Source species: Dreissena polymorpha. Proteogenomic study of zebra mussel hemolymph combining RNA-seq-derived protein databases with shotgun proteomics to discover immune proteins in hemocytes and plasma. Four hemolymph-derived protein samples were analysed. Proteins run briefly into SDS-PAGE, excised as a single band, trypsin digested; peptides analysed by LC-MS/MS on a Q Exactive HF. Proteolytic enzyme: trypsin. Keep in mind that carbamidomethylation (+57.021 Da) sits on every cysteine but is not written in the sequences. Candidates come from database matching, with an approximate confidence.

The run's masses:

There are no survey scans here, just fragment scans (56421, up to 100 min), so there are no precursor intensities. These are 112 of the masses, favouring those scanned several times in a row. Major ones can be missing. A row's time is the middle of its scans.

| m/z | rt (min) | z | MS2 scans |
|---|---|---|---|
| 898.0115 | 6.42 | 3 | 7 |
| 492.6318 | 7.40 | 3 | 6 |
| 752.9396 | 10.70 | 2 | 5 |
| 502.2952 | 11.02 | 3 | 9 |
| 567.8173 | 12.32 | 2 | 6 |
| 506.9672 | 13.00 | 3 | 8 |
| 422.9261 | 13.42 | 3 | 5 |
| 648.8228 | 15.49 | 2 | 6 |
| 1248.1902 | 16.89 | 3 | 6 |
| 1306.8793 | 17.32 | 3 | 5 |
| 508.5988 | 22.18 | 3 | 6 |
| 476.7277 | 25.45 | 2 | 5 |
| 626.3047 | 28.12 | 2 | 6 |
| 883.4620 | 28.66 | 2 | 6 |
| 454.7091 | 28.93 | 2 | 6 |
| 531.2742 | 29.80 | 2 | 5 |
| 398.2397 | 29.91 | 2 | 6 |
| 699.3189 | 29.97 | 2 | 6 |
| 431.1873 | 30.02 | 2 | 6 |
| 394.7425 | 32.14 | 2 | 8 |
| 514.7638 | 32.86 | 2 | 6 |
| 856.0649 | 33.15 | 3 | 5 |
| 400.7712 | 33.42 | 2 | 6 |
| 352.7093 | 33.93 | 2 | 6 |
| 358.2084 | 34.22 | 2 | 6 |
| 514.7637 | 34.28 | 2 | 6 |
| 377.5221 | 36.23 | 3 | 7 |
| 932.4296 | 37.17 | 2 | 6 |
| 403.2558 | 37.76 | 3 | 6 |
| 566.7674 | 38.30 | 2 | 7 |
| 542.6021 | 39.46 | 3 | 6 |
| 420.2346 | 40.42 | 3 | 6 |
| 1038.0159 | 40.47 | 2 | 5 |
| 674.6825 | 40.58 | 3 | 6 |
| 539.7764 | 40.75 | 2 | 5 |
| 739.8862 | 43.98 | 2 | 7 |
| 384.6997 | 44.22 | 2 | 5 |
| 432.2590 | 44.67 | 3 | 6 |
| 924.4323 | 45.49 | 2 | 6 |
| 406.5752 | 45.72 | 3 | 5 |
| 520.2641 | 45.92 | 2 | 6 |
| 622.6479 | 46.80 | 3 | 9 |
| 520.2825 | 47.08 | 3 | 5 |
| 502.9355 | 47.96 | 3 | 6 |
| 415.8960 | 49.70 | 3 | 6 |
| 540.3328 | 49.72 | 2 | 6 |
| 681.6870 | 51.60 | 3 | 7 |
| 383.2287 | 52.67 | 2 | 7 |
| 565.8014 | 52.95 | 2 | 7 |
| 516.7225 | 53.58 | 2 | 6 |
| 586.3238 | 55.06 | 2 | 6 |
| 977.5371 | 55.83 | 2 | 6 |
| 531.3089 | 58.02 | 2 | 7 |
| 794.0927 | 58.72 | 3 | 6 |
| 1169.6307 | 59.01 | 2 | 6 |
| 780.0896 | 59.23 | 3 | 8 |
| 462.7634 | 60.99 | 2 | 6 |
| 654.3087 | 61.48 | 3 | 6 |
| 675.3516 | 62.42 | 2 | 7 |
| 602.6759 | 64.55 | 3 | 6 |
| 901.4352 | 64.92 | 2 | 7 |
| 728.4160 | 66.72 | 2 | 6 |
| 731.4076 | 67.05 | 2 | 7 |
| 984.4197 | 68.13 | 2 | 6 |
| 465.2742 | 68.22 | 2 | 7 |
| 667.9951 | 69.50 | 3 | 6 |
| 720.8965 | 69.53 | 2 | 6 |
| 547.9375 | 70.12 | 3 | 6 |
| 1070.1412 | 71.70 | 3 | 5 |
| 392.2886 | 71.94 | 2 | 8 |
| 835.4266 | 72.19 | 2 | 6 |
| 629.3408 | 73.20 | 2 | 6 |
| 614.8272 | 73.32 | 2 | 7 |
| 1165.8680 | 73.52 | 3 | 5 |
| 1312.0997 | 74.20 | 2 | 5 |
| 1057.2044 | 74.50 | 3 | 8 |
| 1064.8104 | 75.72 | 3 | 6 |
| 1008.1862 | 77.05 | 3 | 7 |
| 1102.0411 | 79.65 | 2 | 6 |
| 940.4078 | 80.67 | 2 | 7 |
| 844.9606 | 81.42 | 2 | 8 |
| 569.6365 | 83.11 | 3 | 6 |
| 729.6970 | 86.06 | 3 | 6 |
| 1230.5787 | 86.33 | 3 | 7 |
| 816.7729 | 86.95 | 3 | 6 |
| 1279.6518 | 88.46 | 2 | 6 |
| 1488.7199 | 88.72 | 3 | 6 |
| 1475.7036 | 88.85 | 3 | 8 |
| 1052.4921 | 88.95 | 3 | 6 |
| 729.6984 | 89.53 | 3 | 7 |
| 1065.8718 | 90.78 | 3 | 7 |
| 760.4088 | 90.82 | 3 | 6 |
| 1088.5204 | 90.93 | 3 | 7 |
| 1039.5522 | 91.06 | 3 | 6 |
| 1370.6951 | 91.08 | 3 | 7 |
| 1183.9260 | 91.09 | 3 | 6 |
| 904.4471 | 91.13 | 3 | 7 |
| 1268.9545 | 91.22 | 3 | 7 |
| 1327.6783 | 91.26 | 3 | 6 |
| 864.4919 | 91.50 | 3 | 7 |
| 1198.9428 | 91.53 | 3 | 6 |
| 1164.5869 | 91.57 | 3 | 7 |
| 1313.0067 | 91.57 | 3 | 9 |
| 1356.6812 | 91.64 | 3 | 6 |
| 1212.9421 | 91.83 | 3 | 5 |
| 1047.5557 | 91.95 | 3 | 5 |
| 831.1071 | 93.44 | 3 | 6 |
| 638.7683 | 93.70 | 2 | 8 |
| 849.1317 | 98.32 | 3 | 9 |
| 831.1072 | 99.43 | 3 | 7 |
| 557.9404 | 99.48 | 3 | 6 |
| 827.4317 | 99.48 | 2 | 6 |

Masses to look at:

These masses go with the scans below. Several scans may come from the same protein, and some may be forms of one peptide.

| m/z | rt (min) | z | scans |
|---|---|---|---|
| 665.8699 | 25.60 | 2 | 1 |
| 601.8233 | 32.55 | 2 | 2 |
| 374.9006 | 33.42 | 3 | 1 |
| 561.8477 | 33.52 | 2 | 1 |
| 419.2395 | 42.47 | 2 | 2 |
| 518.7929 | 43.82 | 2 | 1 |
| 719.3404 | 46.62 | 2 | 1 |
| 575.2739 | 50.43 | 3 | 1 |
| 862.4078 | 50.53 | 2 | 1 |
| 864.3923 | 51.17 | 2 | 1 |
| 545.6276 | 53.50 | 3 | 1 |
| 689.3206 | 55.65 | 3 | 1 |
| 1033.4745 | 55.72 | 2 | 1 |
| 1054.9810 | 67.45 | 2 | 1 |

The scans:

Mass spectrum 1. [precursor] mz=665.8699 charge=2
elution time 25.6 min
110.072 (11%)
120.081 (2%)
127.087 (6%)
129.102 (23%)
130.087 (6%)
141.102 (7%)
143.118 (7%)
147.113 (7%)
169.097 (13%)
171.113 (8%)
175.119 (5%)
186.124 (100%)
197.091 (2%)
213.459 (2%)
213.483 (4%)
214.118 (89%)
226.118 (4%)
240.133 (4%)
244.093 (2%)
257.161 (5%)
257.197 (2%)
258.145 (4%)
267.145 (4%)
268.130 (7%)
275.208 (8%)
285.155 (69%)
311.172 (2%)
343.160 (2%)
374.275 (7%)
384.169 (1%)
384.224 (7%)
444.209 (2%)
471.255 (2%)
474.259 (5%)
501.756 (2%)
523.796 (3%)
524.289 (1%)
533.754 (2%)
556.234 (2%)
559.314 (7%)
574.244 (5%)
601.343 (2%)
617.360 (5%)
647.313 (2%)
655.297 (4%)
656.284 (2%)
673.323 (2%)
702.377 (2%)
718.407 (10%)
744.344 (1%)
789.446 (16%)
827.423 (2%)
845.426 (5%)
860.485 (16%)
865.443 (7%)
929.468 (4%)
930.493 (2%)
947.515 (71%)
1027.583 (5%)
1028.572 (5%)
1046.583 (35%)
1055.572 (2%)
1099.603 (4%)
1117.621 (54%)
Peak annotations: {"129.102": "y1-18", "130.087": "y1-17", "143.118": "int. VA-28", "147.113": "y1", "171.113": "int. VA", "186.124": "a2", "197.091": "b2-17", "214.118": "b2", "240.133": "int. AVS-18", "244.093": "int. NE", "257.161": "a3", "257.197": "y2-18", "258.145": "int. AVS", "267.145": "b3-18", "268.130": "b3-17", "275.208": "y2", "285.155": "b3", "343.160": "int. NEV", "374.275": "y3", "384.224": "b4", "444.209": "int. TNEV", "471.255": "b5", "474.259": "y9^2+", "523.796": "y10^2+", "559.314": "y11^2+", "617.360": "y5", "718.407": "y6", "789.446": "y7", "860.485": "y8", "930.493": "y9-17", "947.515": "y9", "1028.572": "y10-18", "1046.583": "y10", "1099.603": "y11-18", "1117.621": "y11"}
Rank 1: NVAVSAATNEVKK, probability 99%
Protein: Uncharacterized protein (DPMN_145644, A0A9D4J1D9)

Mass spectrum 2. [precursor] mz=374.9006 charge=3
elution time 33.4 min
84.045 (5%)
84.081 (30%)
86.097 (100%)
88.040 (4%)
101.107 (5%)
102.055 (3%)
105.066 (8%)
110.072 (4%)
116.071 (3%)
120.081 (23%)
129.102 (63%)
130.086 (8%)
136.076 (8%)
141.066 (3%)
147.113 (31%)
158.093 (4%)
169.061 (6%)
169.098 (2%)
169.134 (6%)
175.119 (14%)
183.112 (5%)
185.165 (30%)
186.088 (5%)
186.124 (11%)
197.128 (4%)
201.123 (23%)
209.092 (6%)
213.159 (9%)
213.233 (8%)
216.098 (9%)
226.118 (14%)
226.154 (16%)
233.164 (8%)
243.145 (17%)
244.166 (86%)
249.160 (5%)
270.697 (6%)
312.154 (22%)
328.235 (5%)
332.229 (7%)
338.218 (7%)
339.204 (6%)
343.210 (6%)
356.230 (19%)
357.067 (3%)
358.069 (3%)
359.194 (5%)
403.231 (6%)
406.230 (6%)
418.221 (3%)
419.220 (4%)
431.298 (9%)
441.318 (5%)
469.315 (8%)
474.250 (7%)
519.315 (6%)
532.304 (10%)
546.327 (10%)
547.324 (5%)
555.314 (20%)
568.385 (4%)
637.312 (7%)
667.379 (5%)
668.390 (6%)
Peak annotations: {"84.081": "Imm-K-17", "86.097": "Imm-L/I", "88.040": "Imm-D", "101.107": "Imm-K", "129.102": "y1-18", "130.086": "y1-17", "147.113": "y1", "185.165": "a2", "213.159": "b2", "226.154": "y2-18", "244.166": "y2", "312.154": "int. PVD", "356.230": "int. LNK", "359.194": "y3", "469.315": "int. LNKI", "555.314": "y5", "568.385": "b5", "668.390": "y6"}
Rank 1: VLNKIPVDPK, probability 99%
Protein: Uncharacterized protein (DPMN_145644, A0A9D4J1D9)

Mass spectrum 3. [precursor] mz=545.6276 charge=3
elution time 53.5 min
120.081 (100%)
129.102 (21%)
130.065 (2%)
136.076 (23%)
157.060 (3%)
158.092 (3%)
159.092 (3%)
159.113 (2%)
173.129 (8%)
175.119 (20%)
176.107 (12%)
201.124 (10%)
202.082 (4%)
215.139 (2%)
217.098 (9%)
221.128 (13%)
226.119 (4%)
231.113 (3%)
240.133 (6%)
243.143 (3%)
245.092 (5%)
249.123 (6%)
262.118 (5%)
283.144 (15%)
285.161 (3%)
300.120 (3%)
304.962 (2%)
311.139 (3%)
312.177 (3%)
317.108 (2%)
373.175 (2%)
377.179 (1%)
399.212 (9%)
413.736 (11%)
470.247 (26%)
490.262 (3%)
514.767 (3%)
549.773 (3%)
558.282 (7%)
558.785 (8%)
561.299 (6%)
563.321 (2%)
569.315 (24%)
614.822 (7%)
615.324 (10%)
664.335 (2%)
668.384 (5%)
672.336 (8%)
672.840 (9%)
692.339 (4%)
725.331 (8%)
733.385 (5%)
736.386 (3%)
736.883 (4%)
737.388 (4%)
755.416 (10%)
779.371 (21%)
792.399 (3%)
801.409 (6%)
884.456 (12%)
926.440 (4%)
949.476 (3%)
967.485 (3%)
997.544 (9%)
Peak annotations: {"120.081": "Imm-F", "158.092": "y1-17", "175.119": "y1", "221.128": "a2", "231.113": "b2-18", "249.123": "b2", "262.118": "int. FN", "285.161": "y5^2+", "312.177": "y2", "399.212": "y3", "470.247": "y4", "563.321": "y10^2+", "569.315": "y5", "668.384": "y6", "755.416": "y7", "884.456": "y8", "949.476": "b8-18", "967.485": "b8", "997.544": "y9"}
Rank 1: FTFNKLESVVASHR, probability 99%
Protein: Uncharacterized protein (DPMN_145644, A0A9D4J1D9)

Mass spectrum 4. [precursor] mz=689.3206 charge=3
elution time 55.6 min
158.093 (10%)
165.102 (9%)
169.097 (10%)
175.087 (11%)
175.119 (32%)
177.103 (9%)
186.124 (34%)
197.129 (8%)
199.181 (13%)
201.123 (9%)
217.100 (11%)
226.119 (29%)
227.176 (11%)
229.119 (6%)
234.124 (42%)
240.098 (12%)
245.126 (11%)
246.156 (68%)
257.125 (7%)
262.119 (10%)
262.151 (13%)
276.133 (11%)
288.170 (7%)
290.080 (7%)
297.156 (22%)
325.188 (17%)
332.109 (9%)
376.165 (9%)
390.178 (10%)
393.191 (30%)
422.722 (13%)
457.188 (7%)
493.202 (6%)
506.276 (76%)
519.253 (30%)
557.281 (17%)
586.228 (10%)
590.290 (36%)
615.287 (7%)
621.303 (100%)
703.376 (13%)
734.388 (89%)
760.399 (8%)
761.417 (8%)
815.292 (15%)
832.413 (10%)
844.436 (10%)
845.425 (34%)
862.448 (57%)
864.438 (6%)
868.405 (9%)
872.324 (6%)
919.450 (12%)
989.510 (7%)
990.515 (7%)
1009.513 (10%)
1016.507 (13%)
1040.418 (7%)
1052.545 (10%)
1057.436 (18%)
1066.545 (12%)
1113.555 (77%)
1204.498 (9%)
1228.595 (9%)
Peak annotations: {"158.093": "y1-17", "169.097": "b2-17", "175.119": "y1", "186.124": "b2", "201.123": "int. ID-28", "229.119": "int. ID", "245.126": "y2-17", "262.151": "y2", "276.133": "int. FQ", "290.080": "int. CE", "297.156": "int. PAQ", "376.165": "y3-17", "393.191": "y3", "422.722": "y7-18^2+", "457.188": "int. PAQC", "506.276": "y4", "586.228": "int. PAQCE", "621.303": "y5", "734.388": "y6", "844.436": "y7-18", "845.425": "y7-17", "862.448": "y7", "1009.513": "y8", "1040.418": "b10-17", "1057.436": "b10", "1066.545": "y9", "1204.498": "b11"}
Rank 1: GKPAQCENDGFQIDIMSR, probability 99%
Protein: Uncharacterized protein (DPMN_145644, A0A9D4J1D9)

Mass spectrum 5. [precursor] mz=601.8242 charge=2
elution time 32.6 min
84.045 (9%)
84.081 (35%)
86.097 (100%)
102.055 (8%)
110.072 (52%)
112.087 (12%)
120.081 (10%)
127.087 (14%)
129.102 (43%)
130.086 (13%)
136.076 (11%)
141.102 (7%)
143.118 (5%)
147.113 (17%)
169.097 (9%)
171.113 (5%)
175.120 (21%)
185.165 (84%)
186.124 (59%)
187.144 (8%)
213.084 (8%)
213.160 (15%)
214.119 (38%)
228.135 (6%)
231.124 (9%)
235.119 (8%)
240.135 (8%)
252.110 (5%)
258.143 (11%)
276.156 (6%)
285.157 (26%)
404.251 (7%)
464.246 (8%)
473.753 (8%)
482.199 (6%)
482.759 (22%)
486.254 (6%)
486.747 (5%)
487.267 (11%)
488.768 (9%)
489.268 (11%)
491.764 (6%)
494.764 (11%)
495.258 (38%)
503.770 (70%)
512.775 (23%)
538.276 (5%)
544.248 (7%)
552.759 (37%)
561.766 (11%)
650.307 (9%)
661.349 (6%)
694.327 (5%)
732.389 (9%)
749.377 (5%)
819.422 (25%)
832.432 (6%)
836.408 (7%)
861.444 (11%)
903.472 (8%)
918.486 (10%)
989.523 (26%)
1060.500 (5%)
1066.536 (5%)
Against scan 1, this peptide measures about 128.09 Da lighter. Shared peaks include that scan's b2, b3 and y1. Moved by the same mass: that scan's y5 to 489.268 (y4 here), y7 to 661.349 (y6 here), y8 to 732.389 (y7 here), y9 to 819.422 (y8 here), y10 to 918.486 (y9 here).
Peak annotations: {"84.045": "Imm-E-18", "84.081": "Imm-K-17", "102.055": "Imm-E", "129.102": "y1-18", "130.086": "y1-17", "147.113": "y1", "186.124": "a2", "214.119": "b2", "240.135": "int. AVS-18", "258.143": "int. AVS", "285.157": "b3", "486.254": "y10-18^2+", "486.747": "y10-17^2+", "489.268": "y4", "661.349": "y6", "732.389": "y7", "819.422": "y8", "918.486": "y9", "989.523": "y10"}
Rank 1: NVAVSAATNEVK, probability 98%
Protein: Uncharacterized protein (DPMN_145644, A0A9D4J1D9)

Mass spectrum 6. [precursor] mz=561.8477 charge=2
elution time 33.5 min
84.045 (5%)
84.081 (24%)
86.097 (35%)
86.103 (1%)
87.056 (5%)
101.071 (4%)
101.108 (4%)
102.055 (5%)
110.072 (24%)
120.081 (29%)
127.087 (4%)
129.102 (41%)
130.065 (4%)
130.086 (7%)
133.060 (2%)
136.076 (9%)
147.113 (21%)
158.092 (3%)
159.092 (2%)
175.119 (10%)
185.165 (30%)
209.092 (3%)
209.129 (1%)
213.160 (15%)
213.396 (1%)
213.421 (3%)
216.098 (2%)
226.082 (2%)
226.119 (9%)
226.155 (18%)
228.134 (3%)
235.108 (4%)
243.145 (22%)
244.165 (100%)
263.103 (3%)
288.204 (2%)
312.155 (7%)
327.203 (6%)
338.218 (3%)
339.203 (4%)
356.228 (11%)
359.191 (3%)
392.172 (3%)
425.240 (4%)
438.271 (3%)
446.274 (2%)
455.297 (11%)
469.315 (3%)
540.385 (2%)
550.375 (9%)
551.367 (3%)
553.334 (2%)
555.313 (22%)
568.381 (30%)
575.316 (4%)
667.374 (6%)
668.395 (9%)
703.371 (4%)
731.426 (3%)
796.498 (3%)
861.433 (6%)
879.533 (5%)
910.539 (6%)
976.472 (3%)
Same neutral mass as scan 2, at another charge and at about the same time. The peaks in common include scan 2's b2, b5, y1, y2, y3, y5 and y6.
Peak annotations: {"84.081": "Imm-K-17", "86.097": "Imm-L/I", "87.056": "Imm-N", "101.108": "Imm-K", "129.102": "y1-18", "130.086": "y1-17", "147.113": "y1", "185.165": "a2", "213.160": "b2", "226.155": "y2-18", "228.134": "int. LN", "243.145": "int. NK", "244.165": "y2", "312.155": "int. PVD", "327.203": "b3", "356.228": "int. LNK", "359.191": "y3", "425.240": "int. IPVD", "438.271": "b4-17", "455.297": "b4", "469.315": "int. LNKI", "540.385": "a5", "550.375": "b5-18", "553.334": "precursor-17^2+", "555.313": "y5", "568.381": "b5", "668.395": "y6", "796.498": "y7", "879.533": "b8", "910.539": "y8"}
Rank 1: VLNKIPVDPK, probability 99%
Protein: Uncharacterized protein (DPMN_145644, A0A9D4J1D9)

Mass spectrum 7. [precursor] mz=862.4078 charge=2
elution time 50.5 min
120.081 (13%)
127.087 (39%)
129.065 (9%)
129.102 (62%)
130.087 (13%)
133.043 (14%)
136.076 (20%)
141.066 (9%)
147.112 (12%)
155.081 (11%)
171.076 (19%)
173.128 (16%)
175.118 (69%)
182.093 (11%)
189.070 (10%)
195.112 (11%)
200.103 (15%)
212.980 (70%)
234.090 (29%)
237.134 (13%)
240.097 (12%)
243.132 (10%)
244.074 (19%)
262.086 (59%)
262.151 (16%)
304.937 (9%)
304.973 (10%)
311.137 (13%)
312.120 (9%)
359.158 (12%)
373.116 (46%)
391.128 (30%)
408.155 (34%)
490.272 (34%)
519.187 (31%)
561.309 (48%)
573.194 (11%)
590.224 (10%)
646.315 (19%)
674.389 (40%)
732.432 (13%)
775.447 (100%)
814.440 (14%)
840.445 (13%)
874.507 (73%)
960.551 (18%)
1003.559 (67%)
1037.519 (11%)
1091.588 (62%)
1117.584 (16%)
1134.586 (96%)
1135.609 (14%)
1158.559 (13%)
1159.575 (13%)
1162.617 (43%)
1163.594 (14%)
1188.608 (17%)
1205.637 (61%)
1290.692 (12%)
Peak annotations: {"129.065": "int. AG", "133.043": "a1", "175.118": "y1", "200.103": "int. QA", "234.090": "a2", "244.074": "b2-18", "262.086": "b2", "262.151": "y2", "359.158": "int. TEQ", "373.116": "b3-18", "391.128": "b3", "490.272": "y4", "519.187": "b4", "561.309": "y5", "573.194": "b5-17", "590.224": "b5", "674.389": "y6", "775.447": "y7", "874.507": "y8", "1003.559": "y9", "1134.586": "y10", "1188.608": "y11-17", "1205.637": "y11"}
Rank 1: CTEQAMEVTLAGK(carb)SR, probability 90%
Protein: Uncharacterized protein (DPMN_145644, A0A9D4J1D9)

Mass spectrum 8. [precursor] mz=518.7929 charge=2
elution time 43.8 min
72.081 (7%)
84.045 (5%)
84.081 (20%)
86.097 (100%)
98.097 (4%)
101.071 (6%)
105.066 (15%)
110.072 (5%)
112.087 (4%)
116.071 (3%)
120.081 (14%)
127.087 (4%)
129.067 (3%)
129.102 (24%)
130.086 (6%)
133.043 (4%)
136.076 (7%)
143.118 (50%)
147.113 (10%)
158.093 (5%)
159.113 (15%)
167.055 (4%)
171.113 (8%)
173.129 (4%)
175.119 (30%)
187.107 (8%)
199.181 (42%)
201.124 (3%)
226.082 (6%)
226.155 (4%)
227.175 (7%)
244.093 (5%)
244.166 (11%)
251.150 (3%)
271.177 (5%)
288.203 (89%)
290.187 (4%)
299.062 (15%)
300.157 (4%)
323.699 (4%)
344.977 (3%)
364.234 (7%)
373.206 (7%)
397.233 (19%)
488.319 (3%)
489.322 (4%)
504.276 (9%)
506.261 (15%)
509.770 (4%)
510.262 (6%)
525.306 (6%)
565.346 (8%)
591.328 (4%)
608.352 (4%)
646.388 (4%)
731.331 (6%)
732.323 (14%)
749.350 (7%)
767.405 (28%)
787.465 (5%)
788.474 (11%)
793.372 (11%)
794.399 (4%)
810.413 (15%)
Peak annotations: no ion series assigned
Rank 1: unassigned

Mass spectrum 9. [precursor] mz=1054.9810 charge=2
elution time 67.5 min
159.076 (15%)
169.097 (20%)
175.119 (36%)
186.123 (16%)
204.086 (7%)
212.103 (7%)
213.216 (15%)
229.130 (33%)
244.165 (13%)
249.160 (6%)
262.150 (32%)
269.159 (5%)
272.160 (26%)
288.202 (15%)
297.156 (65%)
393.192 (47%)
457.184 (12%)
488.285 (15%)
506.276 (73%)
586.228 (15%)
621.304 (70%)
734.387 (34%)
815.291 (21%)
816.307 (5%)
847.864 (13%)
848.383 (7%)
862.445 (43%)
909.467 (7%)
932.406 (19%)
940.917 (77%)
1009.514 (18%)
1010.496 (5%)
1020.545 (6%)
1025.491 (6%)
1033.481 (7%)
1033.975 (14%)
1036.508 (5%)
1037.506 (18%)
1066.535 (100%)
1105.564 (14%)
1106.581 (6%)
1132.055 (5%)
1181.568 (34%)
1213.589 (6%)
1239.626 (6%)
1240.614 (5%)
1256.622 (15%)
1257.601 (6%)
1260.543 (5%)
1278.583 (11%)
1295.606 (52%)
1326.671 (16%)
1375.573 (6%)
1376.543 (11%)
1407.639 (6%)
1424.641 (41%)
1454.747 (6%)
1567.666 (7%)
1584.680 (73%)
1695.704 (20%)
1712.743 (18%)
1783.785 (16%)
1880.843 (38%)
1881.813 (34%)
Compared with scan 4, the neutral mass is about 43.01 Da heavier. Shared peaks include scan 4's y2, y3, y4, y5, y6, y7, y8 and y9. Moved by the same mass: that scan's b2 to 229.130.
Peak annotations: {"169.097": "int. PA", "175.119": "y1", "212.103": "b2-17", "229.130": "b2", "262.150": "y2", "269.159": "int. K(carb)P", "297.156": "int. PAQ", "393.192": "y3", "457.184": "int. PAQC", "506.276": "y4", "586.228": "int. PAQCE", "621.304": "y5", "734.387": "y6", "847.864": "y14-18^2+", "862.445": "y7", "932.406": "y16-17^2+", "940.917": "y16^2+", "1009.514": "y8", "1066.535": "y9", "1181.568": "y10", "1278.583": "y11-17", "1295.606": "y11", "1375.573": "b12", "1424.641": "y12", "1567.666": "y13-17", "1584.680": "y13", "1695.704": "y14-17", "1712.743": "y14", "1783.785": "y15", "1880.843": "y16"}
Rank 1: GK(carb)PAQCENDGFQIDIMSR, probability 65% / (carb)-GKPAQCENDGFQIDIMSR, probability 25%
Localization is not certain.
Protein: Uncharacterized protein (DPMN_145644, A0A9D4J1D9)

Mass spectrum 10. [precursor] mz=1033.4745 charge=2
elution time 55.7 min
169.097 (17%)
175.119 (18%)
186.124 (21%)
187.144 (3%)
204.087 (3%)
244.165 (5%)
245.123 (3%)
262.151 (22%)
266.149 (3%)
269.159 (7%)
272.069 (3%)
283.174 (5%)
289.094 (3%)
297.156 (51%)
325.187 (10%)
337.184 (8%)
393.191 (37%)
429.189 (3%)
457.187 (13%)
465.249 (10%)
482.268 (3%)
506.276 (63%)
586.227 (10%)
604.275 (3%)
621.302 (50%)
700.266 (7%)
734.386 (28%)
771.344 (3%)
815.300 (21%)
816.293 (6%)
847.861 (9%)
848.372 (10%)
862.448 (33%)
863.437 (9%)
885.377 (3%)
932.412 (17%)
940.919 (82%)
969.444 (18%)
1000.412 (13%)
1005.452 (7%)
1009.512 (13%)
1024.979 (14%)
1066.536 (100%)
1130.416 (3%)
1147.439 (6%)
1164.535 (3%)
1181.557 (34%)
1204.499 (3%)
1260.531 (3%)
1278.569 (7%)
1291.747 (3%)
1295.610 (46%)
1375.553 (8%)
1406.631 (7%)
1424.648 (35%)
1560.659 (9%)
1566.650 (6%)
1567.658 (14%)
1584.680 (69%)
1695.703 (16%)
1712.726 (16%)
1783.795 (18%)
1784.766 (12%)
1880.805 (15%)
The same neutral mass as scan 4, in a different charge state and at about the same time. The peaks in common include scan 4's y2, y3, y4, y5, y6, y7, y8 and y9.
Peak annotations: {"169.097": "b2-17", "175.119": "y1", "186.124": "b2", "245.123": "y2-17", "262.151": "y2", "266.149": "b3-17", "283.174": "b3", "289.094": "int. QC", "297.156": "int. PAQ", "337.184": "b4-17", "393.191": "y3", "457.187": "int. PAQC", "465.249": "b5-17", "482.268": "b5", "506.276": "y4", "586.227": "int. PAQCE", "604.275": "y5-17", "621.302": "y5", "734.386": "y6", "771.344": "b7", "847.861": "y14-18^2+", "862.448": "y7", "885.377": "b8", "932.412": "y16-17^2+", "940.919": "y16^2+", "1000.412": "b9", "1009.512": "y8", "1066.536": "y9", "1164.535": "y10-17", "1181.557": "y10", "1204.499": "b11", "1278.569": "y11-17", "1295.610": "y11", "1406.631": "y12-18", "1424.648": "y12", "1560.659": "b14", "1566.650": "y13-18", "1567.658": "y13-17", "1584.680": "y13", "1695.703": "y14-17", "1712.726": "y14", "1783.795": "y15", "1880.805": "y16"}
Rank 1: GKPAQCENDGFQIDIMSR, probability 99%
Protein: Uncharacterized protein (DPMN_145644, A0A9D4J1D9)

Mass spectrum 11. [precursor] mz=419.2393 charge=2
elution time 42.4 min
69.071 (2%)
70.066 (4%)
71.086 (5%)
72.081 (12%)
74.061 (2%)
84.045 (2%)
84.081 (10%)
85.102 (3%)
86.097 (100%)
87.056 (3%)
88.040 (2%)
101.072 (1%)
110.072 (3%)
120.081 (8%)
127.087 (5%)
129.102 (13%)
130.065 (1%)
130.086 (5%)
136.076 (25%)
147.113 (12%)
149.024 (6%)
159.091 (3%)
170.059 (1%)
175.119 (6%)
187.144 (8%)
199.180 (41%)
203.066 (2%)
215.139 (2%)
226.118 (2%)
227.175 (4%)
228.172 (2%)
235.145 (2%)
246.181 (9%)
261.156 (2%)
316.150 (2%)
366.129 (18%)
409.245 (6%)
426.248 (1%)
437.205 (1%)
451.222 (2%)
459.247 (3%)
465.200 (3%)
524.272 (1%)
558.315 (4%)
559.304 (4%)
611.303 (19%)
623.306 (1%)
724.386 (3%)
Peak annotations: {"72.081": "Imm-V", "84.081": "Imm-K-17", "86.097": "Imm-L/I", "88.040": "Imm-D", "129.102": "y1-18", "130.086": "y1-17", "136.076": "Imm-Y", "147.113": "y1", "199.180": "a2", "203.066": "int. SD", "227.175": "b2", "228.172": "y2-18", "246.181": "y2", "316.150": "int. ISD", "366.129": "int. SDY", "409.245": "y3", "465.200": "int. SDYV", "524.272": "y4", "611.303": "y5", "724.386": "y6"}
Rank 1: LISDYVK, probability 99%
Protein: Uncharacterized protein (DPMN_145644, A0A9D4J1D9)

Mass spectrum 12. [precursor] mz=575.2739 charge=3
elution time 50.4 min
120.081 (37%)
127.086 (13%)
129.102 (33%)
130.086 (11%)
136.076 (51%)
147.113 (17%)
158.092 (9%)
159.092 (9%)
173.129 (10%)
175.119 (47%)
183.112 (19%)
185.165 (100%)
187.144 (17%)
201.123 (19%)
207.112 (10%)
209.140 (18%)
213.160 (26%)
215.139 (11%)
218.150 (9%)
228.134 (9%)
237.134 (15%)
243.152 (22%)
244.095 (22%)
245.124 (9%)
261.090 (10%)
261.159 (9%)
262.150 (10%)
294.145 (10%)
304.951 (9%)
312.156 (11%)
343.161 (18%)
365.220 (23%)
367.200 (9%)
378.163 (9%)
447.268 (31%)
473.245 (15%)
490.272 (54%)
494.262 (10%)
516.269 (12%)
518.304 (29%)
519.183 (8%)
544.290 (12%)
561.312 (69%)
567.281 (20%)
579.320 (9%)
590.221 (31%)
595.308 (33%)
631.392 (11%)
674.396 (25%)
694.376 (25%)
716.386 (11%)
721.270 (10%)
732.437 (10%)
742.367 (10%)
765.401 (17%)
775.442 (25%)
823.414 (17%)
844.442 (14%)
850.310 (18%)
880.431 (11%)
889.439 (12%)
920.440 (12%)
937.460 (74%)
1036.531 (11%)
Same neutral mass as scan 7, at another charge and at about the same time. The peaks in common include that scan's b4, b5, y1, y2, y4, y5, y6 and y7.
Peak annotations: {"158.092": "y1-17", "175.119": "y1", "245.124": "y2-17", "262.150": "y2", "473.245": "y4-17", "490.272": "y4", "519.183": "b4", "544.290": "y5-17", "561.312": "y5", "590.221": "b5", "674.396": "y6", "721.270": "b6", "775.442": "y7", "850.310": "b7"}
Rank 1: CTEQAMEVTLAGK(carb)SR, probability 90%
Protein: Uncharacterized protein (DPMN_145644, A0A9D4J1D9)

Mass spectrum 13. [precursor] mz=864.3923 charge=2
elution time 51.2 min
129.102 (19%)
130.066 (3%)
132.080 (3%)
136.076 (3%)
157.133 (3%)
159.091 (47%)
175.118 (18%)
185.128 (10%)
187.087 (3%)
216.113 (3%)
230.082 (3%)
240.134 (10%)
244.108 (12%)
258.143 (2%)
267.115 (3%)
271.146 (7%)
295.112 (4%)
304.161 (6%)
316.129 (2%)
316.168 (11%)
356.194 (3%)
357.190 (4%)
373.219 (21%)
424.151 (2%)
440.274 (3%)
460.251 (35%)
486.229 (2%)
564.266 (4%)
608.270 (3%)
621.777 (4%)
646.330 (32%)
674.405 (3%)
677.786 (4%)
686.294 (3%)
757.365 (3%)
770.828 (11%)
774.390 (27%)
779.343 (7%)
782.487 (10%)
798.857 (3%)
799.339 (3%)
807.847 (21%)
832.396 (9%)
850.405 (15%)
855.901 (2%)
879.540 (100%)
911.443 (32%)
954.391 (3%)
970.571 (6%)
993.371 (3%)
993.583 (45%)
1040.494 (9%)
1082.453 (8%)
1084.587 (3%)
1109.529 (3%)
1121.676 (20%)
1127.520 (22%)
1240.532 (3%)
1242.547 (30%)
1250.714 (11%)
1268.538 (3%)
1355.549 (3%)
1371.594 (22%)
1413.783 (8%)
Peak annotations: {"159.091": "Imm-W", "175.118": "y1", "216.113": "int. GW-28", "244.108": "int. GW", "316.129": "int. WE", "356.194": "y3-17", "357.190": "b3", "373.219": "y3", "460.251": "y4", "486.229": "b4", "564.266": "y9^2+", "621.777": "y10^2+", "646.330": "y5", "677.786": "y11-17^2+", "686.294": "y11^2+", "757.365": "y6-17", "770.828": "y12-17^2+", "774.390": "y6", "779.343": "y12^2+", "807.847": "y13^2+", "911.443": "y7", "954.391": "b8", "1040.494": "y8", "1082.453": "b9", "1127.520": "y9", "1240.532": "a10", "1242.547": "y10", "1268.538": "b10", "1355.549": "b11", "1371.594": "y11"}
Rank 1: IGWEDSEHQWSPTR, probability 99%
Protein: Uncharacterized protein (DPMN_145644, A0A9D4J1D9)
Looks chimeric with: ALMYEKNPPLAVVQR, 2+, precursor 864.98. Ions: b2 185.128, b3 316.168, b5 608.270, y7 782.487, b7 850.405, y8 879.540, y9 993.583, y10 1121.676, y11 1250.714, y12 1413.783

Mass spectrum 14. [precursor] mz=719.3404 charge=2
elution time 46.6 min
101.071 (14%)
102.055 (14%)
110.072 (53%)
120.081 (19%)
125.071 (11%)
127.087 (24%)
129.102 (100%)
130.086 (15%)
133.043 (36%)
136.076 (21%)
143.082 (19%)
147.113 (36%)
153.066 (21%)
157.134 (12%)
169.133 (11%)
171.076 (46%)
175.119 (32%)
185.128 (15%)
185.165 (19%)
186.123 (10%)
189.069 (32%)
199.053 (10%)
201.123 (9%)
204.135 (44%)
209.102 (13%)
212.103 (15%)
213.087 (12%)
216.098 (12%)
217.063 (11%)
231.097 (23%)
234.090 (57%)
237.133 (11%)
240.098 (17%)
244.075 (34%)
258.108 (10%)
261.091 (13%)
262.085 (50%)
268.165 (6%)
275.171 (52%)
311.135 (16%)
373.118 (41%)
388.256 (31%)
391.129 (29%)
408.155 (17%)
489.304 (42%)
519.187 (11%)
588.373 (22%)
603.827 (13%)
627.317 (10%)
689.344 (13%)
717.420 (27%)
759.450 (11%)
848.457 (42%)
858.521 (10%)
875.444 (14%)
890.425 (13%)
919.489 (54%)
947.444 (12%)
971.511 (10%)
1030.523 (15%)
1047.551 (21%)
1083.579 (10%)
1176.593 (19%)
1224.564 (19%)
Compared with scan 12, this peptide measures about 286.13 Da lighter. Shared peaks include that scan's b4. Moved by the same mass: scan 12's y4 to 204.135 (y2 here), y5 to 275.171 (y3 here), y6 to 388.256 (y4 here), y7 to 489.304 (y5 here).
Peak annotations: {"101.071": "Imm-Q", "102.055": "Imm-E", "129.102": "y1-18", "130.086": "y1-17", "133.043": "a1", "147.113": "y1", "157.134": "int. LA-28", "185.128": "int. LA", "186.123": "y2-18", "201.123": "int. VT", "204.135": "y2", "213.087": "int. TE-18", "231.097": "int. TE", "234.090": "a2", "240.098": "int. EQ-18", "244.075": "b2-18", "258.108": "int. EQ", "261.091": "int. ME", "262.085": "b2", "275.171": "y3", "373.118": "b3-18", "388.256": "y4", "391.129": "b3", "489.304": "y5", "519.187": "b4", "588.373": "y6", "717.420": "y7", "848.457": "y8", "919.489": "y9", "1030.523": "y10-17", "1047.551": "y10", "1176.593": "y11"}
Rank 1: CTEQAMEVTLAGK, probability 99%
Protein: Uncharacterized protein (DPMN_145644, A0A9D4J1D9)

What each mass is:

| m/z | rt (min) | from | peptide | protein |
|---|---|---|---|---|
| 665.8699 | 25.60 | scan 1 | NVAVSAATNEVKK | Uncharacterized protein (A0A9D4J1D9) |
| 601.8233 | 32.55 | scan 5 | NVAVSAATNEVK | Uncharacterized protein (A0A9D4J1D9) |
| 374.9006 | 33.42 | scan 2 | VLNKIPVDPK | Uncharacterized protein (A0A9D4J1D9) |
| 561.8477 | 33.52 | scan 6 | VLNKIPVDPK | Uncharacterized protein (A0A9D4J1D9) |
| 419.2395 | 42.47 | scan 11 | LISDYVK | Uncharacterized protein (A0A9D4J1D9) |
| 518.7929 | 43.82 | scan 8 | unknown | - |
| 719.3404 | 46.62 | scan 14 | CTEQAMEVTLAGK | Uncharacterized protein (A0A9D4J1D9) |
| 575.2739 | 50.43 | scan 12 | CTEQAMEVTLAGK(carb)SR | Uncharacterized protein (A0A9D4J1D9) |
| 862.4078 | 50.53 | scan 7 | CTEQAMEVTLAGK(carb)SR | Uncharacterized protein (A0A9D4J1D9) |
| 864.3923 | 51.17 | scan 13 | IGWEDSEHQWSPTR | Uncharacterized protein (A0A9D4J1D9) |
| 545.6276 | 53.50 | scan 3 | FTFNKLESVVASHR | Uncharacterized protein (A0A9D4J1D9) |
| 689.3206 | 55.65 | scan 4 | GKPAQCENDGFQIDIMSR | Uncharacterized protein (A0A9D4J1D9) |
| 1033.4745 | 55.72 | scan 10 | GKPAQCENDGFQIDIMSR | Uncharacterized protein (A0A9D4J1D9) |
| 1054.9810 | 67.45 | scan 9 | GK(carb)PAQCENDGFQIDIMSR (site uncertain) | Uncharacterized protein (A0A9D4J1D9) |

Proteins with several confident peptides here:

- Scans 1, 2, 3, 4, 5, 6, 7, 9, 10, 11, 12, 13 and 14: 9 peptides of Uncharacterized protein (DPMN_145644, A0A9D4J1D9). These scans cover residues 44-56, 60-69, 172-189, 197-203, 281-294, 347-360 and 383-397 of its 667 residues.